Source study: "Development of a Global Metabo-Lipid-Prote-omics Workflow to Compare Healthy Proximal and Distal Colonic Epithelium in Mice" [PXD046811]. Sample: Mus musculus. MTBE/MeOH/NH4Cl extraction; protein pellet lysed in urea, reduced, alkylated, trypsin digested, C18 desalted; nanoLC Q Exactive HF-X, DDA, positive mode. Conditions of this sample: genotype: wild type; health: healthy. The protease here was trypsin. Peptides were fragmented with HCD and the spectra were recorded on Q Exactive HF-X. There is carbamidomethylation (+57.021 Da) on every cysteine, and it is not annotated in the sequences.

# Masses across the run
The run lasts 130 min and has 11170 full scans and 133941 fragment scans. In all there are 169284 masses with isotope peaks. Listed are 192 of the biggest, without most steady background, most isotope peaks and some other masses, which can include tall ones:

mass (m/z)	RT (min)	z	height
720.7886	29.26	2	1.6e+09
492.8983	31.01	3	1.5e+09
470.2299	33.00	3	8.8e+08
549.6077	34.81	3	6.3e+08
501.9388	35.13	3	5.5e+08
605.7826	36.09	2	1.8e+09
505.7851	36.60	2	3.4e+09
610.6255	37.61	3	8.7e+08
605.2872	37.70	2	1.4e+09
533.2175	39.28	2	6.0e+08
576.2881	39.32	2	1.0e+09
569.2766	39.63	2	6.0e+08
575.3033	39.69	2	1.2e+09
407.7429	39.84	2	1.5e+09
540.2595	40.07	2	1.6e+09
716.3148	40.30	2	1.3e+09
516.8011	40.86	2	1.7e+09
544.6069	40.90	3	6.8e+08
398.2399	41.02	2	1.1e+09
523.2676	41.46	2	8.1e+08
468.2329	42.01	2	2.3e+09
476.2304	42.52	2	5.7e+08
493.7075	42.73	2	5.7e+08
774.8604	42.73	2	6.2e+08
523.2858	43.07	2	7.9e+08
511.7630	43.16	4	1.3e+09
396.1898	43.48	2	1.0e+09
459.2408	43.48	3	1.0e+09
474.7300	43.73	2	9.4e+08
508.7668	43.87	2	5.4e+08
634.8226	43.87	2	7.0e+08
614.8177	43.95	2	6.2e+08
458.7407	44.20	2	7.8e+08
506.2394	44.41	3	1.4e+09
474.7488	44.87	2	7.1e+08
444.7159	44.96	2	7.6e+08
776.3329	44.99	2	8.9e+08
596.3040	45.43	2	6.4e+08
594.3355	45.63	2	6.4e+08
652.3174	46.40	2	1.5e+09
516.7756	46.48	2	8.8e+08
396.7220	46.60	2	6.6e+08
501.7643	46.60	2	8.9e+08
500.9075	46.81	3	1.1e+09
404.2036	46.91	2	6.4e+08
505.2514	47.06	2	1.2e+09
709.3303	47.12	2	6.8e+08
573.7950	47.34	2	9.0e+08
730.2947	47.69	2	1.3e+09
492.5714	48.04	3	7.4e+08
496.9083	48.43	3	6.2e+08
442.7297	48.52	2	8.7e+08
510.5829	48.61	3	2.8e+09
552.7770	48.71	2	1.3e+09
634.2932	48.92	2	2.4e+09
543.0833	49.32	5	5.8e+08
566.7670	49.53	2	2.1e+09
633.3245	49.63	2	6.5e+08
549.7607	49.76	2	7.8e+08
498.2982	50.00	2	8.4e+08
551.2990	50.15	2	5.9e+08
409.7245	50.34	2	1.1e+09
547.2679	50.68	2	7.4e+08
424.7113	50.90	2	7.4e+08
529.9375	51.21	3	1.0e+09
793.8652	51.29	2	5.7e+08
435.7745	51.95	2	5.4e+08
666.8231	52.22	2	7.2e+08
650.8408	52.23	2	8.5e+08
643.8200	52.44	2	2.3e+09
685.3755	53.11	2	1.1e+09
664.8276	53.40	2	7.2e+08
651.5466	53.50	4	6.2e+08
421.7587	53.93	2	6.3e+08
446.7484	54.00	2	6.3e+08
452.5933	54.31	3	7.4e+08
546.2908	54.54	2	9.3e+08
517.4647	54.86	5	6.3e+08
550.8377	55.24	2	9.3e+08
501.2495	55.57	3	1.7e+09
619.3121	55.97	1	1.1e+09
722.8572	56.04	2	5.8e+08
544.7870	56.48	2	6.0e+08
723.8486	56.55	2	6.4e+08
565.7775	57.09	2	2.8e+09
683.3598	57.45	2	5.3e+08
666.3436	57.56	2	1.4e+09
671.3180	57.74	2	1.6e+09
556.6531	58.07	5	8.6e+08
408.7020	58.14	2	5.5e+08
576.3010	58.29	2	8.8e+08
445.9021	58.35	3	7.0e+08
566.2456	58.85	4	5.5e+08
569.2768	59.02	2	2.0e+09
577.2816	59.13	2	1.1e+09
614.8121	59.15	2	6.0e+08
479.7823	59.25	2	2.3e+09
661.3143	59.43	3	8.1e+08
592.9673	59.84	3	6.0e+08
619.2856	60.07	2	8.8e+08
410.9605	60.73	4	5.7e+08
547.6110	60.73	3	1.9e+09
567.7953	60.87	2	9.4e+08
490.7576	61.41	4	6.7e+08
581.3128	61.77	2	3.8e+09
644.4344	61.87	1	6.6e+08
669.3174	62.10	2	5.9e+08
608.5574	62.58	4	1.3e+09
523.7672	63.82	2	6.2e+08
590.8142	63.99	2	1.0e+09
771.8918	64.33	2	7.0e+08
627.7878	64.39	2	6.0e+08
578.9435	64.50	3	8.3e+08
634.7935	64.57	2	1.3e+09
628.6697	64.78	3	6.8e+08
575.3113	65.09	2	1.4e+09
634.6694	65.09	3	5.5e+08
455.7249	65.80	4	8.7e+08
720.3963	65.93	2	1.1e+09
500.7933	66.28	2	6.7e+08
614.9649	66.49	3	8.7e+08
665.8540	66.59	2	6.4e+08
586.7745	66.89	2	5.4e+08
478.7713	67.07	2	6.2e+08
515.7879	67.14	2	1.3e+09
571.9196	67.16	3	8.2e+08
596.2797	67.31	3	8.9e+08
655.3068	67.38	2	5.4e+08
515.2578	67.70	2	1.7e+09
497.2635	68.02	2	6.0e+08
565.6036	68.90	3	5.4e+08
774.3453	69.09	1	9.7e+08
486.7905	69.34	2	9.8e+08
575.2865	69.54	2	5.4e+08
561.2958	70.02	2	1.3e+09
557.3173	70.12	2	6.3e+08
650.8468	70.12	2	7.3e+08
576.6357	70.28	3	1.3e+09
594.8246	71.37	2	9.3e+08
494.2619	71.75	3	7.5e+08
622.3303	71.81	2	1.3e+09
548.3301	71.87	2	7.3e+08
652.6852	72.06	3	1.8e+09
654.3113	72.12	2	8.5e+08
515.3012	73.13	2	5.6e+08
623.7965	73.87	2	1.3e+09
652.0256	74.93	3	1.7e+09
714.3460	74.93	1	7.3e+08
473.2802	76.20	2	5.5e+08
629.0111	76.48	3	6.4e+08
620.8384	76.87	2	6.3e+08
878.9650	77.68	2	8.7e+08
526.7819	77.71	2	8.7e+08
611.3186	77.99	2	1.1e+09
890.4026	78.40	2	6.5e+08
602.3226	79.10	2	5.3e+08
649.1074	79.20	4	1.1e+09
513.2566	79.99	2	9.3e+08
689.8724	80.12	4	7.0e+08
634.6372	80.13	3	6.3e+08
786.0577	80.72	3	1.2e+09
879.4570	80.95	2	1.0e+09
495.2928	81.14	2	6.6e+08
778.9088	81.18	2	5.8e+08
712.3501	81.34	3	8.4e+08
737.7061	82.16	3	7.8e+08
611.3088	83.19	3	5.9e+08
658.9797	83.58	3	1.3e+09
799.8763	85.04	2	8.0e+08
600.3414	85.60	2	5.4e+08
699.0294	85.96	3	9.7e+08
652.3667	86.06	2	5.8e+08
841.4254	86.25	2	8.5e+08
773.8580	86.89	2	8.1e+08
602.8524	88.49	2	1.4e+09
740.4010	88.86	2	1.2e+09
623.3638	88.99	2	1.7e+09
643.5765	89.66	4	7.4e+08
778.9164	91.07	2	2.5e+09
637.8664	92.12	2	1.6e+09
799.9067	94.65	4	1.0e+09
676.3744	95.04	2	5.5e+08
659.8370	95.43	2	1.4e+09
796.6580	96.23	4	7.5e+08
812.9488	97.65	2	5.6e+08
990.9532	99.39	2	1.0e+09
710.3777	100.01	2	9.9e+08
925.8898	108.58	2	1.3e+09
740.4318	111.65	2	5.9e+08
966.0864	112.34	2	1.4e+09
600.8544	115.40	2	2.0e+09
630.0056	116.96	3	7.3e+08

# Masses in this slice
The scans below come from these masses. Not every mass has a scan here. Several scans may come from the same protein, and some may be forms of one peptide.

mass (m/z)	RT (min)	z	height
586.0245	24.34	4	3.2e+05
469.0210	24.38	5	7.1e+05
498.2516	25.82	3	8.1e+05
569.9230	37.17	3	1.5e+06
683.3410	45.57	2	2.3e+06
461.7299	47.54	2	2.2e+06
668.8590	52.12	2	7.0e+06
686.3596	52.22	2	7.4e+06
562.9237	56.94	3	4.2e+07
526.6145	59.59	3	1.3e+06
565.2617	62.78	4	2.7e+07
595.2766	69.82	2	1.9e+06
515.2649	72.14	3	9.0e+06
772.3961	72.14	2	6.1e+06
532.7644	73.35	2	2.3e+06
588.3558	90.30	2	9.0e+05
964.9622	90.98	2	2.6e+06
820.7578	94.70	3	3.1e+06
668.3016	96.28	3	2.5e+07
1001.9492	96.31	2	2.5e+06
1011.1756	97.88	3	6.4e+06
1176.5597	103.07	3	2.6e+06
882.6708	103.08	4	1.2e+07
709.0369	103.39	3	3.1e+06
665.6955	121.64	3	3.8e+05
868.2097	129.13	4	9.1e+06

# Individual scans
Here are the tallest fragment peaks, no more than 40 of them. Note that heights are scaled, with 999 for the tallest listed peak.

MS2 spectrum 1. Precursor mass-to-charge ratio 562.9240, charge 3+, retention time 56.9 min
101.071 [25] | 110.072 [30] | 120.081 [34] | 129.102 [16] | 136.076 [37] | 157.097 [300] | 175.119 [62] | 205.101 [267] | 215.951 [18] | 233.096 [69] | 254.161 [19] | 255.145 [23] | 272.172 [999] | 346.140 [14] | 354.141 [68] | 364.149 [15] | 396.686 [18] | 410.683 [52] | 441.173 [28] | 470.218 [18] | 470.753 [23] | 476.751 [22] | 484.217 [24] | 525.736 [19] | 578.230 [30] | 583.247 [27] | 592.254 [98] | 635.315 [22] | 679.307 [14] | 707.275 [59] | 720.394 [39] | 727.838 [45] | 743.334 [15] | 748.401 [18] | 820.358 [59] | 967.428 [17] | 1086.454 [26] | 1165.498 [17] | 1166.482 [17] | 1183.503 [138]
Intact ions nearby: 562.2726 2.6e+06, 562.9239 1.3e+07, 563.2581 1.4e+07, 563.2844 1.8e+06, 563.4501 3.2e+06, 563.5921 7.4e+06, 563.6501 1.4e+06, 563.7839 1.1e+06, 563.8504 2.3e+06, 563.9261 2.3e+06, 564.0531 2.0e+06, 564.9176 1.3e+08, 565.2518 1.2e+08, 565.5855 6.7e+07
Peptide: TMPGGNDHEIFTDPR (prob. 0.90)
Peak assignments:
ion	m/z
y1	175.119
y2	272.172
y5	635.315
y6	748.401
y12 2+	679.307
y13 2+	727.838
b2	233.096
y2-H2O	254.161
y2-NH3	255.145
a2	205.101
int. FTD-H2O	346.140
int. FTD	364.149
int. PGGND	441.173
int. PGGNDH	578.230
immonium H	110.072
immonium F	120.081

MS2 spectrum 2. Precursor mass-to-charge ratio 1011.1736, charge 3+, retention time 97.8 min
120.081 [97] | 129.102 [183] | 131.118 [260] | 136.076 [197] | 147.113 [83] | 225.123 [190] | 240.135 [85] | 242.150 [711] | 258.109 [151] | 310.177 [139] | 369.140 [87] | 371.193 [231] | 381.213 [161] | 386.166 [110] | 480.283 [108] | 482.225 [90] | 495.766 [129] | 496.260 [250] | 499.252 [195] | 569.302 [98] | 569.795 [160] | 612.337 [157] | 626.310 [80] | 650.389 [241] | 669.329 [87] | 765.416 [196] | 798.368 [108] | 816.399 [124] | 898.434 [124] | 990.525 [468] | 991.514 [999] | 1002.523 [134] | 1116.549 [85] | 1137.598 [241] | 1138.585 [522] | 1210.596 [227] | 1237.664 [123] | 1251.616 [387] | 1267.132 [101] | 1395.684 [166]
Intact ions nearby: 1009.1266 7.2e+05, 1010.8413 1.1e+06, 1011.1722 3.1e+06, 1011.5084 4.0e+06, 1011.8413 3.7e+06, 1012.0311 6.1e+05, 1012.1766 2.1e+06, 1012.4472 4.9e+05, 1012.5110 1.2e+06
Peptide: LQEQLGNDVVEKYDYVFPEN(+0.98)GLVAYK (prob. 0.99)
Peak assignments:
ion	m/z
y1	147.113
y2	310.177
y3	381.213
y4	480.283
y6	650.389
y7	765.416
y9	991.514
y9 2+	496.260
y10	1138.585
y10 2+	569.795
y21 2+	1210.596
y22 2+	1267.132
y24 2+	1395.684
b2	242.150
b3	371.193
b4	499.252
b5	612.337
b8	898.434
b14 2+	816.399
y1-H2O	129.102
y19-NH3 2+	1116.549
b2-NH3	225.123
b4-NH3	482.225
int. QE	258.109
int. QEQ	386.166
immonium F	120.081
immonium Y	136.076

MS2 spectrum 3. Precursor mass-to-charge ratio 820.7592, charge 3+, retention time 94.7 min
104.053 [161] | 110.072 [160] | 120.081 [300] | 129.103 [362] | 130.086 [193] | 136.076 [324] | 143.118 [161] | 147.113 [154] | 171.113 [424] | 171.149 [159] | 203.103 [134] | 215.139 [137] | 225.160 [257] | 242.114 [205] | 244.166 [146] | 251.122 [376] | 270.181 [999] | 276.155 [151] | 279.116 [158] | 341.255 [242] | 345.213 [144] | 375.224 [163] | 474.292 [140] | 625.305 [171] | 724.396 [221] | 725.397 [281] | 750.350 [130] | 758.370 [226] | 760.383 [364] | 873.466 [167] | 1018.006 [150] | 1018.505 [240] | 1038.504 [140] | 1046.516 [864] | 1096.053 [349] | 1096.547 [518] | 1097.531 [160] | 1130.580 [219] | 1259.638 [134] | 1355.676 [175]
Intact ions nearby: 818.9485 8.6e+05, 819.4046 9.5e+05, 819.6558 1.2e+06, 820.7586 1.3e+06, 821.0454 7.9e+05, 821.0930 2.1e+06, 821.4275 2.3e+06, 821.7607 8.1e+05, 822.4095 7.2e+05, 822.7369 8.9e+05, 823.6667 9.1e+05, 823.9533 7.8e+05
Peptide: IGVVGGSDFEKLQEQLGNDVVEK (prob. 0.99)
Peak assignments:
ion	m/z
y1	147.113
y2	276.155
y3	375.224
y4	474.292
y7	760.383
y8	873.466
y10	1130.580
y18 2+	1018.006
y19 2+	1046.516
y20 2+	1096.053
b2	171.113
b3	270.181
y1-H2O	129.103
y1-NH3	130.086
a2	143.118
immonium F	120.081
y18 2+ isotope	1018.505
y20 2+ isotope	1096.547

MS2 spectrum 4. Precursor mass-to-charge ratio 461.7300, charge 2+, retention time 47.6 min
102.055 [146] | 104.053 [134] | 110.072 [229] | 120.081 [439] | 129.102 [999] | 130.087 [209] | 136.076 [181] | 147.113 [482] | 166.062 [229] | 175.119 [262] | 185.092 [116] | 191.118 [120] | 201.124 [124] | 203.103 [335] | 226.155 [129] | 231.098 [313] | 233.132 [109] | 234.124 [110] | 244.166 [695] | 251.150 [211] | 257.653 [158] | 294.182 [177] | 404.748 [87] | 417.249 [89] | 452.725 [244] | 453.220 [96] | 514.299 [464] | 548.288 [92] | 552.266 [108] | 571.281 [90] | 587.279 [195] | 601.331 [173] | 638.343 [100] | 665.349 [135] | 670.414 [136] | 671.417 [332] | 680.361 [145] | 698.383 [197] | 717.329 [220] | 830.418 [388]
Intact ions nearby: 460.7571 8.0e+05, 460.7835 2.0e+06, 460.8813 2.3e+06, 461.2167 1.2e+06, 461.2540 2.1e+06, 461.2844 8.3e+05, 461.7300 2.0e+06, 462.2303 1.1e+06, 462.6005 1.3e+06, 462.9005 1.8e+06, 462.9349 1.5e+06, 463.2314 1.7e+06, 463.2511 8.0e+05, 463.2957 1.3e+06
Peptide: QELEEFK (prob. 0.90)
Peak assignments:
ion	m/z
y1	147.113
y2	294.182
y4	552.266
y5	665.349
y1-H2O	129.102
y1-NH3	130.087
prec-H2O 2+	452.725
prec-NH3 2+	453.220
immonium E	102.055
immonium F	120.081
Probably mixed in: VNNKDLPSPIER (3+), giving y1 175.119, y3 417.249, y4 514.299, b5 571.281, y5 601.331, y6 698.383

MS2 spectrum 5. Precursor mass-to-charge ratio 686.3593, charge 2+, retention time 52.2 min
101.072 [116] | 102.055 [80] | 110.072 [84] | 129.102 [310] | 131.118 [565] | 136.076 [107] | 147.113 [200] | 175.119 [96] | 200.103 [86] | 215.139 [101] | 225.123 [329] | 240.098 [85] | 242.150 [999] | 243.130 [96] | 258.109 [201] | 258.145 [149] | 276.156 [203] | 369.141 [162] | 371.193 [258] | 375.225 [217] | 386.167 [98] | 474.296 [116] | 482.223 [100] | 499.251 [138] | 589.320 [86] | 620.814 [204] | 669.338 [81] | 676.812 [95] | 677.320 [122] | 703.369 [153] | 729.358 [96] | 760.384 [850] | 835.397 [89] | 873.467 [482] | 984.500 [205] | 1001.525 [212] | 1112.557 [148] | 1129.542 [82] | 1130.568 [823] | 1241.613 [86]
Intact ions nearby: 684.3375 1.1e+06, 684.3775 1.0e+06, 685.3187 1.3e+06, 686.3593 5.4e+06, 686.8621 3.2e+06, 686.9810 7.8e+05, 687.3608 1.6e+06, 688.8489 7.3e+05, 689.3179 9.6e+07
Compared with scan 3, the neutral mass is about 1088.55 Da lighter. Recurring here: scan 3's y1, y2, y3, y4, y7, y8 and y10.
Peptide: LQEQLGNDVVEK (prob. 0.99)
Peak assignments:
ion	m/z
y1	147.113
y2	276.156
y3	375.225
y4	474.296
y5	589.320
y6	703.369
y7	760.384
y8	873.467
y9	1001.525
y10	1130.568
b2	242.150
b3	371.193
b4	499.251
y1-H2O	129.102
y2-H2O	258.145
y9-NH3	984.500
y10-H2O	1112.557
y11-NH3	1241.613
y11-H2O 2+	620.814
b2-NH3	225.123
b4-NH3	482.223
int. QE-H2O	240.098
int. QE	258.109
int. QEQ	386.167
immonium Q	101.072
immonium E	102.055

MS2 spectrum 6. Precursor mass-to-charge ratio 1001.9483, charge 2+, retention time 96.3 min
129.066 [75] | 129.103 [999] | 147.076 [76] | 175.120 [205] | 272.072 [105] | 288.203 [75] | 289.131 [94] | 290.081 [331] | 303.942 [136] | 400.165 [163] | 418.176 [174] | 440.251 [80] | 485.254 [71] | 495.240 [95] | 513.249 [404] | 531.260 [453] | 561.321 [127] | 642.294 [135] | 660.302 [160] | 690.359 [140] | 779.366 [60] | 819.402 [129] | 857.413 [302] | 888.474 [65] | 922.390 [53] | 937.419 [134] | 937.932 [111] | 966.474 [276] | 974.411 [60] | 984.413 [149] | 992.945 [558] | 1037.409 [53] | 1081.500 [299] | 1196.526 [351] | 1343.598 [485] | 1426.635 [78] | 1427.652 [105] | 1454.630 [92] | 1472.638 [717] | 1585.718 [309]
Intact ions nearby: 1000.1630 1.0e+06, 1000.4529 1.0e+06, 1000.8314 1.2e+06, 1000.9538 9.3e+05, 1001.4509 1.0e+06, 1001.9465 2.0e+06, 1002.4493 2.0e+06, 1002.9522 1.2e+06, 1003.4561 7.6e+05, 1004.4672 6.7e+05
Peptide: ECKIEFDDFEECLLR (prob. 0.99)
Peak assignments:
ion	m/z
y1	175.120
y2	288.203
y4	561.321
y5	690.359
y6	819.402
y7	966.474
y8	1081.500
y9	1196.526
y10	1343.598
y11	1472.638
y12	1585.718
y13 2+	857.413
y14 2+	937.419
b2	290.081
b3	418.176
b4	531.260
b5	660.302
b7	922.390
y11-H2O	1454.630
b2-H2O	272.072
b3-H2O	400.165
b4-H2O	513.249
b5-H2O	642.294
prec-H2O 2+	992.945
int. CK	289.131

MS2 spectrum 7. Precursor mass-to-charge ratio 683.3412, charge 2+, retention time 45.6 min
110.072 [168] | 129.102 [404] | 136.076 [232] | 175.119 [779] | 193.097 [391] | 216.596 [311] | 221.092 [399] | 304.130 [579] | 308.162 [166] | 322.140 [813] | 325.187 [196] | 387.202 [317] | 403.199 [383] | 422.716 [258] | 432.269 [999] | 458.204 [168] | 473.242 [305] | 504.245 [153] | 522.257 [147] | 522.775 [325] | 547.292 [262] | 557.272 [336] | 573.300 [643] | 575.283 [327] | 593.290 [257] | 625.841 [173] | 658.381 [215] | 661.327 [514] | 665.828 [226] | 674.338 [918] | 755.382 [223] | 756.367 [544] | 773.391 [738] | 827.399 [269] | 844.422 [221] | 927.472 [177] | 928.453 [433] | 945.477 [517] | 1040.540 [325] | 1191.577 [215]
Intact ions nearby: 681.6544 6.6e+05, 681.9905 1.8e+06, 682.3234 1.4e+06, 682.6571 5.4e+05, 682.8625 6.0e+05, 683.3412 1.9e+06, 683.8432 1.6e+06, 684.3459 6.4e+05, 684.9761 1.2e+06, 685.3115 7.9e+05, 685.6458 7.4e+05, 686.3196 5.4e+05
Peptide: GYTVTAPEDTRR (prob. 0.99)
Peak assignments:
ion	m/z
y1	175.119
y3	432.269
y4	547.292
y6	773.391
y6 2+	387.202
y7	844.422
y7 2+	422.716
y8	945.477
y8 2+	473.242
y9 2+	522.775
y10 2+	573.300
b2	221.092
b3	322.140
b5	522.257
b6	593.290
b11	1191.577
y6-H2O	755.382
y6-NH3	756.367
y7-NH3	827.399
y8-H2O	927.472
y8-NH3	928.453
b3-H2O	304.130
b4-H2O	403.199
b5-H2O	504.245
b6-H2O	575.283
a2	193.097
prec-H2O 2+	674.338
immonium Y	136.076

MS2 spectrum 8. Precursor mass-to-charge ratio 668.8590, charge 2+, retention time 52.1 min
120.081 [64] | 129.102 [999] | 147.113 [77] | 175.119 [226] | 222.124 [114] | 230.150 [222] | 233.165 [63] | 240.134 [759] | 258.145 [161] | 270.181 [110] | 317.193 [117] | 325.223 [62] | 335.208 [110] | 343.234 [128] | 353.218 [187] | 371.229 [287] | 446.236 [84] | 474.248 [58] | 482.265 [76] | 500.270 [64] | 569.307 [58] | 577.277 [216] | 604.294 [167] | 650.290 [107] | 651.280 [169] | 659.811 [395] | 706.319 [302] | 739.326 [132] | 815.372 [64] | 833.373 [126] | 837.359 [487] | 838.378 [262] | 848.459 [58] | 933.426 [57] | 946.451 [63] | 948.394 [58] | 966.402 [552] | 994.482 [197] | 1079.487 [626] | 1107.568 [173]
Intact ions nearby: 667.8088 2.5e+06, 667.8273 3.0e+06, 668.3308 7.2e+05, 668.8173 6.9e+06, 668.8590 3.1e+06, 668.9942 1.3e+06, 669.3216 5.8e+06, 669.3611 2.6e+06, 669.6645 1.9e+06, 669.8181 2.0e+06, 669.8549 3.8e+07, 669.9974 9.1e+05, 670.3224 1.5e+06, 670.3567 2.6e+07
Peptide: TKIGVVGGSDFEK (prob. 0.90)
Peak assignments:
ion	m/z
y1	147.113
y7	739.326
y10	994.482
y11	1107.568
b2	230.150
b3	343.234
y1-H2O	129.102
y2-H2O	258.145
b3-H2O	325.223
immonium F	120.081

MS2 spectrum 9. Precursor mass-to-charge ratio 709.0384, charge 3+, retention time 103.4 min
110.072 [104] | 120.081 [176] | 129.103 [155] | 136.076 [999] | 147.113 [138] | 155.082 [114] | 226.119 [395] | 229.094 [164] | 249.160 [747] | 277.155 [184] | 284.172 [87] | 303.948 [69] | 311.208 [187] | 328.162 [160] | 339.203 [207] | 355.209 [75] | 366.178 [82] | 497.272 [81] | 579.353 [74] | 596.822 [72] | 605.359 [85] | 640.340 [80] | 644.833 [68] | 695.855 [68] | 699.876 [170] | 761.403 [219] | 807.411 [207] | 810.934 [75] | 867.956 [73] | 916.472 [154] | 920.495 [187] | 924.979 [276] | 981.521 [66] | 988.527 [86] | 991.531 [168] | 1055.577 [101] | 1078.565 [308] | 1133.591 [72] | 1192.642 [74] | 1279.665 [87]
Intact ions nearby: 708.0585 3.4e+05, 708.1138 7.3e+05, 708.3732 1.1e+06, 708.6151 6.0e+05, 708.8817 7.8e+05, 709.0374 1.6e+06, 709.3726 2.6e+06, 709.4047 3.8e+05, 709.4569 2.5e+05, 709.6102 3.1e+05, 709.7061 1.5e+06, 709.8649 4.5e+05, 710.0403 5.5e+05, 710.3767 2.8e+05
Peptide: YLNNVIESHTDFIFATIK (prob. 0.99)
Peak assignments:
ion	m/z
y1	147.113
y5	579.353
y9	1055.577
y10	1192.642
y10 2+	596.822
y11	1279.665
y11 2+	640.340
y13 2+	761.403
y14 2+	810.934
y15 2+	867.956
y16 2+	924.979
y17 2+	981.521
b2	277.155
y1-H2O	129.103
y12-H2O 2+	695.855
y16-NH3 2+	916.472
a2	249.160
int. NN	229.094
int. NNV	328.162
immonium H	110.072
immonium F	120.081
immonium Y	136.076

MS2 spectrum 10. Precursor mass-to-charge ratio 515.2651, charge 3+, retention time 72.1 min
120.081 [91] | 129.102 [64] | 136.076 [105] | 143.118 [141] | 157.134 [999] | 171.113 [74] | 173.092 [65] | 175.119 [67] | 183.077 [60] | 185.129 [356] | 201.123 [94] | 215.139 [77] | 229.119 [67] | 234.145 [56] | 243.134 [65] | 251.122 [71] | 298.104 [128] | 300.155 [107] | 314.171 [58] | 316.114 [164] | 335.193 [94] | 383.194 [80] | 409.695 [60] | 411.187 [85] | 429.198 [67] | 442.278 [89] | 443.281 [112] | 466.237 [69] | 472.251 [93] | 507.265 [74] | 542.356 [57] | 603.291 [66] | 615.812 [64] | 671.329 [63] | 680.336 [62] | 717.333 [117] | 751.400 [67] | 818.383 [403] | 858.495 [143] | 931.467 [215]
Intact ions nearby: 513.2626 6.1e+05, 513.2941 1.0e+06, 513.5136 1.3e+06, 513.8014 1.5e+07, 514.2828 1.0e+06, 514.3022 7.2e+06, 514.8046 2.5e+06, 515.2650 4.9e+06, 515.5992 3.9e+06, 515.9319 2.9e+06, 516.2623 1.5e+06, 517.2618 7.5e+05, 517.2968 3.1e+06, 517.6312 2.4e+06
Peptide: ALEADLLTNMHTSK (prob. 0.99)
Peak assignments:
ion	m/z
y2	234.145
y3	335.193
y4	472.251
y5	603.291
y6	717.333
y7	818.383
y7 2+	409.695
y8	931.467
y8 2+	466.237
y11 2+	615.812
y12 2+	680.336
b2	185.129
b3	314.171
y1-H2O	129.102
y12-H2O 2+	671.329
a2	157.134
int. DL-CO	201.123
int. LT	215.139
int. DL	229.119
int. LE	243.134
int. EAD-H2O	298.104
int. ADL	300.155
int. EAD	316.114
int. LEAD	429.198

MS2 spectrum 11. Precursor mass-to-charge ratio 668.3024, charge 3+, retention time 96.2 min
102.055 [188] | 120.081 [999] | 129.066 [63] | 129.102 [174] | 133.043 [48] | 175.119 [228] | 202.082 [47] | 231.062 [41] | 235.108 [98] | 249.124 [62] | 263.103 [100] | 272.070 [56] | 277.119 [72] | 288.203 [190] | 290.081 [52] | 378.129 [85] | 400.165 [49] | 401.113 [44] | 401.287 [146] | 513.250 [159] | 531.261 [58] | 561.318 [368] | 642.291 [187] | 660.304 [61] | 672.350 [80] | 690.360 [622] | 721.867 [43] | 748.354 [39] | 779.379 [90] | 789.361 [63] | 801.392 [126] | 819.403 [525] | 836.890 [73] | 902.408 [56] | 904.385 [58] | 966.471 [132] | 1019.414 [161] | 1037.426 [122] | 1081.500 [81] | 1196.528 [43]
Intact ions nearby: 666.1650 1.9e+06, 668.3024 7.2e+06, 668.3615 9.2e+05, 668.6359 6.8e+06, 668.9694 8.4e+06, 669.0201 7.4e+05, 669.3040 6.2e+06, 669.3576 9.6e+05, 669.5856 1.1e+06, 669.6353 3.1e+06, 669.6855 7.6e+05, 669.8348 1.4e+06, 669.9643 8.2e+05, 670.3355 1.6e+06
The same neutral mass as scan 6, at another charge and at about the same time. The peaks in common include scan 6's y1, y2, y4, y5, y6, y7, y8 and y9.
Peptide: ECKIEFDDFEECLLR (prob. 0.99)
Peak assignments:
ion	m/z
y1	175.119
y2	288.203
y3	401.287
y4	561.318
y5	690.360
y6	819.403
y7	966.471
y8	1081.500
y9	1196.528
b2	290.081
b4	531.261
b5	660.304
b8	1037.426
y5-H2O	672.350
y6-H2O	801.392
b2-H2O	272.070
b3-H2O	400.165
b4-H2O	513.250
b5-H2O	642.291
b6-H2O	789.361
b7-H2O	904.385
b8-H2O	1019.414
a1	102.055
int. DD	231.062
int. FD-CO	235.108
int. EF-CO	249.124
int. FD	263.103
int. EF	277.119
int. FDD	378.129
immonium F	120.081
immonium C(cam)	133.043

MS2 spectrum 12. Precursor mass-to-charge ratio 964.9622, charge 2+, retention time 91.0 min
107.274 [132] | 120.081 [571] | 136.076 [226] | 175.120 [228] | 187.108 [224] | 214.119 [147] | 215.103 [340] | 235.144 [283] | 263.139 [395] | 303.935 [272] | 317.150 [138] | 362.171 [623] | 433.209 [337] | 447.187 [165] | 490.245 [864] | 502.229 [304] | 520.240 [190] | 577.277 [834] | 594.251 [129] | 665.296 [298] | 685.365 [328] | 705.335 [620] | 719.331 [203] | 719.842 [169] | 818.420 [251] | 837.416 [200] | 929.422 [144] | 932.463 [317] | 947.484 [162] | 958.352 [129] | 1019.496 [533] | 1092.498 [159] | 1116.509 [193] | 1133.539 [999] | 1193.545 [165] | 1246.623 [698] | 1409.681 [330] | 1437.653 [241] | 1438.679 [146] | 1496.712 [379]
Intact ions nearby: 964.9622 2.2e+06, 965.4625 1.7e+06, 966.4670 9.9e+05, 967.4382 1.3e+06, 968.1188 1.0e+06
Peptide: DVFASYLNSNIQSPSMR (prob. 0.99)
Peak assignments:
ion	m/z
y1	175.120
y4	490.245
y5	577.277
y6	705.335
y7	818.420
y8	932.463
y9	1019.496
y10	1133.539
y11	1246.623
y12	1409.681
y13	1496.712
b2	215.103
b3	362.171
b4	433.209
b5	520.240
y10-NH3	1116.509
b5-H2O	502.229
b6-H2O	665.296
a2	187.108
immonium F	120.081
immonium Y	136.076

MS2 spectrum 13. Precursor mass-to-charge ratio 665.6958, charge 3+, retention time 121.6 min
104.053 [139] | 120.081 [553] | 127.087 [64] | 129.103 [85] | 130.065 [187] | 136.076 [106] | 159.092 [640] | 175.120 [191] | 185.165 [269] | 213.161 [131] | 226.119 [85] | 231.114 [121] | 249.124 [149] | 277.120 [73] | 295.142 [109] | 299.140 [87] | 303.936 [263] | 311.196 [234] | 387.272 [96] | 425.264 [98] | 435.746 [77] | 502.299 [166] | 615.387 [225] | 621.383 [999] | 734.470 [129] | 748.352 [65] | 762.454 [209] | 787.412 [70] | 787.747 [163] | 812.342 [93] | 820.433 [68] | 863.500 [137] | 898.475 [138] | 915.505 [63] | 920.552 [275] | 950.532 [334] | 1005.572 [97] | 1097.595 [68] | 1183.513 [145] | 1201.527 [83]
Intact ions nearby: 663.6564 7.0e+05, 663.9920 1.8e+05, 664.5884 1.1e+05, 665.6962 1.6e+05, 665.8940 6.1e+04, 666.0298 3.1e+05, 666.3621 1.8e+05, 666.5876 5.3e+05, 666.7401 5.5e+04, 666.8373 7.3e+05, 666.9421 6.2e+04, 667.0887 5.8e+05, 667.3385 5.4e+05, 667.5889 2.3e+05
Peptide: IVQKENWFSTFLDVLR (prob. 0.99)
Peak assignments:
ion	m/z
y1	175.120
y3	387.272
y4	502.299
y5	615.387
y6	762.454
y7	863.500
y8	950.532
y9	1097.595
b2	213.161
b7	898.475
a2	185.165
int. TF-H2O	231.114
int. TF	249.124
immonium F	120.081
immonium W	159.092

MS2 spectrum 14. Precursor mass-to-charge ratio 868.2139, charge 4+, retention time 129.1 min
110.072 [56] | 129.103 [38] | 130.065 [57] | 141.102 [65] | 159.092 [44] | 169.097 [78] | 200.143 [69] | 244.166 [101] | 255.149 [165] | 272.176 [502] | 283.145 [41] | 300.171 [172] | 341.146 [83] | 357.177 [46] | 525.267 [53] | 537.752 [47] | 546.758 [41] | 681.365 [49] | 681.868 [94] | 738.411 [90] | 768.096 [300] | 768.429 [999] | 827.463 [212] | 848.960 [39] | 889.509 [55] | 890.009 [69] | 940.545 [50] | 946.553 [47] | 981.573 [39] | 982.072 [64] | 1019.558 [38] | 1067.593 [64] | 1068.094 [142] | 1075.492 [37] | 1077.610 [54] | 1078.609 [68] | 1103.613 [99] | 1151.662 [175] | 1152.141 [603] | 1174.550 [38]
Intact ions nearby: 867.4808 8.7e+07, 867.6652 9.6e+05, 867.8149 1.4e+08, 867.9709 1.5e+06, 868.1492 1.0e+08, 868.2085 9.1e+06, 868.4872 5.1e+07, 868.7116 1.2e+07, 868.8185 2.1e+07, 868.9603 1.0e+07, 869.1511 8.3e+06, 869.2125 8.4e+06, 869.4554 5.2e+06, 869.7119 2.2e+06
Peptide: QNIQGHLGEDVIQDLINYCLSYIANIKLPK (prob. 0.60)
Peak assignments:
ion	m/z
y2	244.166
y14 2+	848.960
y17 2+	1019.558
b10 2+	546.758
y1-H2O	129.103
b10-NH3	1075.492
b10-H2O 2+	537.752
b11-NH3	1174.550
immonium H	110.072

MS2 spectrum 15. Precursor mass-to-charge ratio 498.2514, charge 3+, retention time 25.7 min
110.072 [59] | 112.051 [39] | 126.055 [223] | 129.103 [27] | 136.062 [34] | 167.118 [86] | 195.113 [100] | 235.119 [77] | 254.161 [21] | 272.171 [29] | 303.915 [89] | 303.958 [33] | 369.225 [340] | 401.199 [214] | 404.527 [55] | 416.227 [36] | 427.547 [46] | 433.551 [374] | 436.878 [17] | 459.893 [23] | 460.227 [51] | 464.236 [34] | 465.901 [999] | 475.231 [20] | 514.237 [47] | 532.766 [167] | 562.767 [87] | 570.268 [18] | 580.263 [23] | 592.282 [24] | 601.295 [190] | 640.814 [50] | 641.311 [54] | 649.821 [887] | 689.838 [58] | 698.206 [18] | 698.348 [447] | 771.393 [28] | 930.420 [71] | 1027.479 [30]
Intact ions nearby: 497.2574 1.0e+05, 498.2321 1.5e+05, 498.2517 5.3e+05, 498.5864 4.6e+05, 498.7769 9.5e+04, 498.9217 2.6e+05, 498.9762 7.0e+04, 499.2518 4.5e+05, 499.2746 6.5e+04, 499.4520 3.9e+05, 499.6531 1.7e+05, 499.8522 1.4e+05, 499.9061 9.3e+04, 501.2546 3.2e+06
Peptide: PPPHHSGREEPRP (prob. 0.99)
Peak assignments:
ion	m/z
y2	272.171
y3	369.225
y8 2+	464.236
y9 2+	532.766
y10 2+	601.295
y10 3+	401.199
y11 2+	649.821
y11 3+	433.551
y12 2+	698.348
y12 3+	465.901
b2	195.113
b10 2+	562.767
y2-H2O	254.161
y11-H2O 2+	640.814
y11-NH3 2+	641.311
y12-NH3 2+	689.838
a2	167.118
int. PH	235.119
immonium H	110.072

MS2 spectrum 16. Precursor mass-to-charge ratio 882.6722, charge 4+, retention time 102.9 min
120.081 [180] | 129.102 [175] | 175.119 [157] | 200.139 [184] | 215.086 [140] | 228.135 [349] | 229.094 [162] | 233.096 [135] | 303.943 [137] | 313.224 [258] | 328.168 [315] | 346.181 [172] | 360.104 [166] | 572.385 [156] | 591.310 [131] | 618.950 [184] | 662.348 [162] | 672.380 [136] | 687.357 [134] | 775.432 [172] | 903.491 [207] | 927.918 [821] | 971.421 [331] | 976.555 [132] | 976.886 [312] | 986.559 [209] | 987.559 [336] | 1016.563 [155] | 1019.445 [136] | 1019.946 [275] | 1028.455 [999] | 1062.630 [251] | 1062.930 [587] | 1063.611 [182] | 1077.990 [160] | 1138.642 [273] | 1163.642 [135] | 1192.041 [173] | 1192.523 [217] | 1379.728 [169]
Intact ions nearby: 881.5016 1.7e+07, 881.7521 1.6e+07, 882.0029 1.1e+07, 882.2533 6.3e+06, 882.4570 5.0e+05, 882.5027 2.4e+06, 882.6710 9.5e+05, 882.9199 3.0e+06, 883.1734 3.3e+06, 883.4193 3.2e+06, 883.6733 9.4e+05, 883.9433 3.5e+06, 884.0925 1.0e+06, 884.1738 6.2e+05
Peptide: MTLLNVCSLINNVNSPAEEAGDMHDDDLVGKR (prob. 0.90)
Peak assignments:
ion	m/z
y1	175.119
y5	572.385
y17 2+	927.918
y17 3+	618.950
y19 2+	1028.455
y20 2+	1077.990
y22 2+	1192.041
b2	233.096
b3	346.181
b6	672.380
y19-H2O 2+	1019.445
y19-NH3 2+	1019.946
b2-H2O	215.086
b3-H2O	328.168
int. LN-CO	200.139
int. LN	228.135
int. NN	229.094

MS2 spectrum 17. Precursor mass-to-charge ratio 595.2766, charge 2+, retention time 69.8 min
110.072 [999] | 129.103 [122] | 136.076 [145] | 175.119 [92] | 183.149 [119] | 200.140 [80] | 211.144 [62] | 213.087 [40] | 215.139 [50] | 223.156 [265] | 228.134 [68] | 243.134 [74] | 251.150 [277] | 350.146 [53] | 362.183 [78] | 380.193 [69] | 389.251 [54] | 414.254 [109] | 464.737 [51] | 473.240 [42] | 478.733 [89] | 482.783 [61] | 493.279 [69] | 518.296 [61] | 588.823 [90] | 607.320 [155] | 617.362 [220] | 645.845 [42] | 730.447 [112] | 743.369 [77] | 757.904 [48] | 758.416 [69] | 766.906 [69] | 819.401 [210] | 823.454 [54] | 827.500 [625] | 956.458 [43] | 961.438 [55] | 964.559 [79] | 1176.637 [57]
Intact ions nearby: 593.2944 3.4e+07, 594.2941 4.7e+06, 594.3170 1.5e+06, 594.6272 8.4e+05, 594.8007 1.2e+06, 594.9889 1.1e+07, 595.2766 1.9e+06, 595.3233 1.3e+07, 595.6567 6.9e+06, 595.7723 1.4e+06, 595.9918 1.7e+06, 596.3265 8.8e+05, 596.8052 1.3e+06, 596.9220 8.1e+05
Peptide: YGCVDYWVK (prob. 0.60)
Peak assignments:
ion	m/z
y1-H2O	129.103
immonium Y	136.076
Probably mixed in: HLEINPDHPIVETLR (3+), giving y1 175.119, b2 251.150, b3 380.193, y3 389.251, b4 493.279, y4 518.296, b5 607.320, y5 617.362, y6 730.447, b7 819.401, y7 827.500, b8 956.458, y8 964.559, y10 1176.637

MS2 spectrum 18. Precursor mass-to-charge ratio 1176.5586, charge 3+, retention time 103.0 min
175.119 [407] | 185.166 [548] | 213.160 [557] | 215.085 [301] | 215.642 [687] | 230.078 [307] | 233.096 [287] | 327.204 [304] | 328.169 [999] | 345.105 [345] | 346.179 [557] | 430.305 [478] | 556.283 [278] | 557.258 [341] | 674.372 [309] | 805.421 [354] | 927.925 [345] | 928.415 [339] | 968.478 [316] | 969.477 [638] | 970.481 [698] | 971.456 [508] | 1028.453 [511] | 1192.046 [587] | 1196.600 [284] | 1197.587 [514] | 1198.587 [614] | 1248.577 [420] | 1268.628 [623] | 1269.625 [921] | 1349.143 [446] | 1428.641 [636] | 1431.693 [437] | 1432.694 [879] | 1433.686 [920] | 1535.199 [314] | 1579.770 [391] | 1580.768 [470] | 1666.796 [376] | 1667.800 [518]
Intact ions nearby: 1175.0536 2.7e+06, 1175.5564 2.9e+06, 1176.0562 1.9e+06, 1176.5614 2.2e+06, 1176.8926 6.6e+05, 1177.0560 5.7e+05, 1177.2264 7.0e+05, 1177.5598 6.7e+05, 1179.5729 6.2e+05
Same neutral mass as scan 16, in a different charge state and at about the same time. The peaks in common include that scan's b2, b3, y1, y17 2+, y19 2+ and y22 2+.
Peptide: MTLLNVCSLINNVNSPAEEAGDMHDDDLVGKR (prob. 0.90)
Peak assignments:
ion	m/z
y1	175.119
y13	1428.641
y17 2+	927.925
y19 2+	1028.453
y22 2+	1192.046
y23 2+	1248.577
b2	233.096
b3	346.179
b28 2+	1535.199
b2-H2O	215.085
b3-H2O	328.169
b5-NH3	556.283
int. LNV	327.204

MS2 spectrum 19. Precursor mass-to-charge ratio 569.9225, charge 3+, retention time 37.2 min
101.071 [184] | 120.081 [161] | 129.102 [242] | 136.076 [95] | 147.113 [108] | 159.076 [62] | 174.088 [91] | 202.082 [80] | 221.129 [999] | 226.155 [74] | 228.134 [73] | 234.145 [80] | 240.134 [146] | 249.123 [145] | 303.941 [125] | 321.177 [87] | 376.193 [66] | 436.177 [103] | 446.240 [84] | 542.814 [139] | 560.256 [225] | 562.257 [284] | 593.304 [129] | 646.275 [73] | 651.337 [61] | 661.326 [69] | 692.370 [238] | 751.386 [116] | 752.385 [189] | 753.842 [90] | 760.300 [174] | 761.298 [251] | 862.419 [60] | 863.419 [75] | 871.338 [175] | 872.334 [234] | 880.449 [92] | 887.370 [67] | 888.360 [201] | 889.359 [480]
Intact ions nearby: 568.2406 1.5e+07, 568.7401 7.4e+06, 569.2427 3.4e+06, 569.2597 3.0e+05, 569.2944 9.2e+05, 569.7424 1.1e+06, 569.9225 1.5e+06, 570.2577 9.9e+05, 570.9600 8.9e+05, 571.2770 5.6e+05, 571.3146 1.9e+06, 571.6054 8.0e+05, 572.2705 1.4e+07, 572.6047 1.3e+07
Peptide: NSSGWKEEEVGESRN (prob. 0.90)
Peak assignments:
ion	m/z
y3	376.193
y5	562.257
y6	661.326
y13 2+	753.842
b2	202.082
a2	174.088

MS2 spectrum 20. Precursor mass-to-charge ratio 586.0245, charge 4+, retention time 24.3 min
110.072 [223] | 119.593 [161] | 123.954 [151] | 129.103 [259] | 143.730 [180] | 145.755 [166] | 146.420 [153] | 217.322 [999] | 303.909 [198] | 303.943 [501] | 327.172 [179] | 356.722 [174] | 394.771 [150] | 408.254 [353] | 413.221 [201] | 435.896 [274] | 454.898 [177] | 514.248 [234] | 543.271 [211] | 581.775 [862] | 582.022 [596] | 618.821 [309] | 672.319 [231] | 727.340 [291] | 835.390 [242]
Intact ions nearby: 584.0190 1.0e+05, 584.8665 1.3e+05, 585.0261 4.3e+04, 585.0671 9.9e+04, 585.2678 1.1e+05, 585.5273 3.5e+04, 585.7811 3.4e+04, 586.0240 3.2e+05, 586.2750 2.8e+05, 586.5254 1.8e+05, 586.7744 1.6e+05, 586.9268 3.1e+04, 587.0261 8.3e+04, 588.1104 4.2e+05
Peptide: AKRPKPHCFNCGSEEHQMK (prob. 0.90)
Peak assignments:
ion	m/z
y4	543.271
y5	672.319
b7 2+	408.254
b10 2+	618.821
b13 3+	514.248
b14 2+	835.390
y1-H2O	129.103
prec-NH3 4+	581.775
immonium H	110.072
prec-NH3 4+ isotope	582.022

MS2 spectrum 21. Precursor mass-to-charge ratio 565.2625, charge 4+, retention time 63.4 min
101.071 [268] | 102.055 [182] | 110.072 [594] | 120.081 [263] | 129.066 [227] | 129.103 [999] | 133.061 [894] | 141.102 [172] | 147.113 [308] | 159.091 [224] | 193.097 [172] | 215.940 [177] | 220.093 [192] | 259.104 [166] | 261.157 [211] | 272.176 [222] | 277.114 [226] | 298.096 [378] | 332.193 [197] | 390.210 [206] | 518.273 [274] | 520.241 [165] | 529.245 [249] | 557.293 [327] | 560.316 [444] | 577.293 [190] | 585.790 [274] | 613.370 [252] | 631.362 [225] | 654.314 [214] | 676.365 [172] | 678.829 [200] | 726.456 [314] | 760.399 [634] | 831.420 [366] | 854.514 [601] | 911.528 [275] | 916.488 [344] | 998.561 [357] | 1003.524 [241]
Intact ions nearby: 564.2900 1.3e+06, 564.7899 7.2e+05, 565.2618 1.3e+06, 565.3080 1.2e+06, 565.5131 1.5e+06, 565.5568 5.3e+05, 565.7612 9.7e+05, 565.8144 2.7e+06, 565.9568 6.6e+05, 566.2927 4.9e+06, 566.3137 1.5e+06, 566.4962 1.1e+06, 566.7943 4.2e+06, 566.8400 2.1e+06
Peptide: CHAFEKEWIECAHGIGGTR (prob. 0.90)
Peak assignments:
ion	m/z
y4	390.210
y6	560.316
y10 2+	529.245
y11 2+	585.790
y12 2+	678.829
y17 3+	654.314
b2	298.096
y10-H2O 2+	520.241
immonium E	102.055
immonium H	110.072
immonium F	120.081
immonium W	159.091

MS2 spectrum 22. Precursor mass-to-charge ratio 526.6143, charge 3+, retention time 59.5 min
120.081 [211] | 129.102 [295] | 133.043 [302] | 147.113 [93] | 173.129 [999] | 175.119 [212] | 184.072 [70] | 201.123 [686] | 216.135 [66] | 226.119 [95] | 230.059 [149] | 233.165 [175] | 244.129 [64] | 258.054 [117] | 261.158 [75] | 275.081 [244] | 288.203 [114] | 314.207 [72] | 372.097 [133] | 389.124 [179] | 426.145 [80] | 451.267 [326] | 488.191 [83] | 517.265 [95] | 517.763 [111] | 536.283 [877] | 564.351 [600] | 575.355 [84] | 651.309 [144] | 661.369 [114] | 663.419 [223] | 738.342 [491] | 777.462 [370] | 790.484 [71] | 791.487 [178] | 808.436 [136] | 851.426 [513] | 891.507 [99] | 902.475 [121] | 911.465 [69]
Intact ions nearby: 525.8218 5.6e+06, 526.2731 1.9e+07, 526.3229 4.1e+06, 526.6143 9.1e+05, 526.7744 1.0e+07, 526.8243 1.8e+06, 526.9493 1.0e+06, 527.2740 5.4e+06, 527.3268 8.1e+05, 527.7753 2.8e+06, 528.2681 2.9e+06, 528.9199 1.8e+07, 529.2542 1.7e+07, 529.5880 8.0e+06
Peptide: KYNEALQINDTIR (prob. 0.25)
Peak assignments:
ion	m/z
y1	175.119
y2	288.203
y4-NH3 2+	244.129
Probably mixed in: CNNVLYIR (2+), giving b2 275.081, b3 389.124, y3 451.267, b4 488.191, y4 564.351, y5 663.419, y6 777.462, y7 891.507

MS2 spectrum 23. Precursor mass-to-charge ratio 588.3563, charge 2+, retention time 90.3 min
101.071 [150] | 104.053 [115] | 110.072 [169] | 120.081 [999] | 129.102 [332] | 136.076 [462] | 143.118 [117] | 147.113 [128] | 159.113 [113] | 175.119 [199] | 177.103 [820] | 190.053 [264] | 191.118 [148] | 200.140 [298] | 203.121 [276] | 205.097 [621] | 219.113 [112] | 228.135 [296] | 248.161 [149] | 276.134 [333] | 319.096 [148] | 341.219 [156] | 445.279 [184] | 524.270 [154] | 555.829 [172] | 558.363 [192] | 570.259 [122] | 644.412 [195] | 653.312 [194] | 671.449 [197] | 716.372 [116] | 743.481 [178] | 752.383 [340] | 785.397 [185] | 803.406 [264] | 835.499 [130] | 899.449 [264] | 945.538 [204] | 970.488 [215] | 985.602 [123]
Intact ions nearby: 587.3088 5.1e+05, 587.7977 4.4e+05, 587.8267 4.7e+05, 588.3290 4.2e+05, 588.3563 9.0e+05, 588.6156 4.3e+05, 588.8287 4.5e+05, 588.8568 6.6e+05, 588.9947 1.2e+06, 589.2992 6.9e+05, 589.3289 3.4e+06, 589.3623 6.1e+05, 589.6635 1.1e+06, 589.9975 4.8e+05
Peptide: NLILFFRPR (prob. 0.90)
Peak assignments:
ion	m/z
y1	175.119
y6	835.499
b2	228.135
b3	341.219
a2	200.140
immonium F	120.081
Probably mixed in: GFAFVEFETK (2+), giving y1 147.113, b2 205.097, y2 248.161, b3 276.134, y4 524.270, y5 653.312, y6 752.383, y7 899.449, y8 970.488

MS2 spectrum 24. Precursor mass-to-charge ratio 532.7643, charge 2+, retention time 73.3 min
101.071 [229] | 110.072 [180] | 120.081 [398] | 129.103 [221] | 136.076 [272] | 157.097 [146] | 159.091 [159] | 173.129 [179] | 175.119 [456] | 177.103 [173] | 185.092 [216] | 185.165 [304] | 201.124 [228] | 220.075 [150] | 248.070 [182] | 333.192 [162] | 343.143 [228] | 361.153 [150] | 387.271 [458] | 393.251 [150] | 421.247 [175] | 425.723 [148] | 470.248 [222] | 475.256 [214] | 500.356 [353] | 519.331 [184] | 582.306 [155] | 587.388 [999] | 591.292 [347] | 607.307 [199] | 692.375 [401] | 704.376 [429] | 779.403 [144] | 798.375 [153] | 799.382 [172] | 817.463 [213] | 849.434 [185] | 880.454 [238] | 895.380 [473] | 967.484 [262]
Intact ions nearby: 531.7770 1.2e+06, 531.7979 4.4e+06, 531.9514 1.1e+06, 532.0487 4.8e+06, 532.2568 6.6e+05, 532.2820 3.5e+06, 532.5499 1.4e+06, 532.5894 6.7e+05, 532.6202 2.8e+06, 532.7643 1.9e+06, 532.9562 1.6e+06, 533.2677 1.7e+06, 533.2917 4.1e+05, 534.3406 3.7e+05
Peptide: unidentified

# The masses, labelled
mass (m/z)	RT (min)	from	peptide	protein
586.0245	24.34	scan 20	AKRPKPHCFNCGSEEHQMK	Zcchc8
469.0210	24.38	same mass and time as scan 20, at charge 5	AKRPKPHCFNCGSEEHQMK	Zcchc8
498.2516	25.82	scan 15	PPPHHSGREEPRP	Ndufs5
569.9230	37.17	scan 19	NSSGWKEEEVGESRN	Elf3
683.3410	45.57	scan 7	GYTVTAPEDTRR	Pmm2
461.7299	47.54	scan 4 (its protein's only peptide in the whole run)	QELEEFK	Pet100 (rests on one peptide)
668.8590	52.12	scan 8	TKIGVVGGSDFEK	Pmm2
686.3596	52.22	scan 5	LQEQLGNDVVEK	Pmm2
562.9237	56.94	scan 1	TMPGGNDHEIFTDPR	Pmm2
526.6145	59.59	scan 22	KYNEALQINDTIR (only a guess)	Ifih1, if the peptide is right
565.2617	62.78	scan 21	CHAFEKEWIECAHGIGGTR	Ndufs5
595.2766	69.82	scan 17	YGCVDYWVK (uncertain)	Txnip, if the peptide is right
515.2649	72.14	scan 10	ALEADLLTNMHTSK	Nts
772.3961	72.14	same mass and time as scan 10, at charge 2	ALEADLLTNMHTSK	Nts
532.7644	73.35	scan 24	no label	-
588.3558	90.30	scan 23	NLILFFRPR	Ifih1
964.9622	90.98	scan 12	DVFASYLNSNIQSPSMR	Zcchc8
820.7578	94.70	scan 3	IGVVGGSDFEKLQEQLGNDVVEK	Pmm2
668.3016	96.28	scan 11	ECKIEFDDFEECLLR	Ndufs5
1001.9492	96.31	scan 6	ECKIEFDDFEECLLR	Ndufs5
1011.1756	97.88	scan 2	LQEQLGNDVVEKYDYVFPEN(+0.98)GLVAYK	Pmm2
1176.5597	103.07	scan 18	MTLLNVCSLINNVNSPAEEAGDMHDDDLVGKR	Nts
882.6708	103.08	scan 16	MTLLNVCSLINNVNSPAEEAGDMHDDDLVGKR	Nts
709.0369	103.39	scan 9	YLNNVIESHTDFIFATIK	Iars1
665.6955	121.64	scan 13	IVQKENWFSTFLDVLR	Ifih1
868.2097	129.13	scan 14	QNIQGHLGEDVIQDLINYCLSYIANIKLPK (uncertain)	Pmm2, if the peptide is right

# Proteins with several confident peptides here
- Scans 1, 2, 3, 5, 7 and 8: 6 peptides of Phosphomannomutase 2 (Pmm2, Q9Z2M7). These scans cover residues 35-73, 207-221 and 224-235 of its 242 residues. Scan 14 may belong here too.
- Scans 6, 11, 15 and 21: 3 peptides of NADH dehydrogenase [ubiquinone] iron-sulfur protein 5 (Ndufs5, Q99LY9). These scans cover residues 33-51, 55-69 and 94-106 of its 106 residues.
- Scans 10, 16 and 18: 2 peptides of Neurotensin/neuromedin N (Nts, Q9D3P9). These scans cover residues 31-44 and 55-86 of its 169 residues.
- Scans 12 and 20: 2 peptides of Zinc finger CCHC domain-containing protein 8 (Zcchc8, Q9CYA6). These scans cover residues 225-243 and 399-415 of its 709 residues.
- Scans 13 and 23: 2 peptides of Interferon-induced helicase C domain-containing protein 1 (Ifih1, Q8R5F7). These scans cover residues 13-21 and 171-186 of its 1025 residues. Scan 22 may belong here too.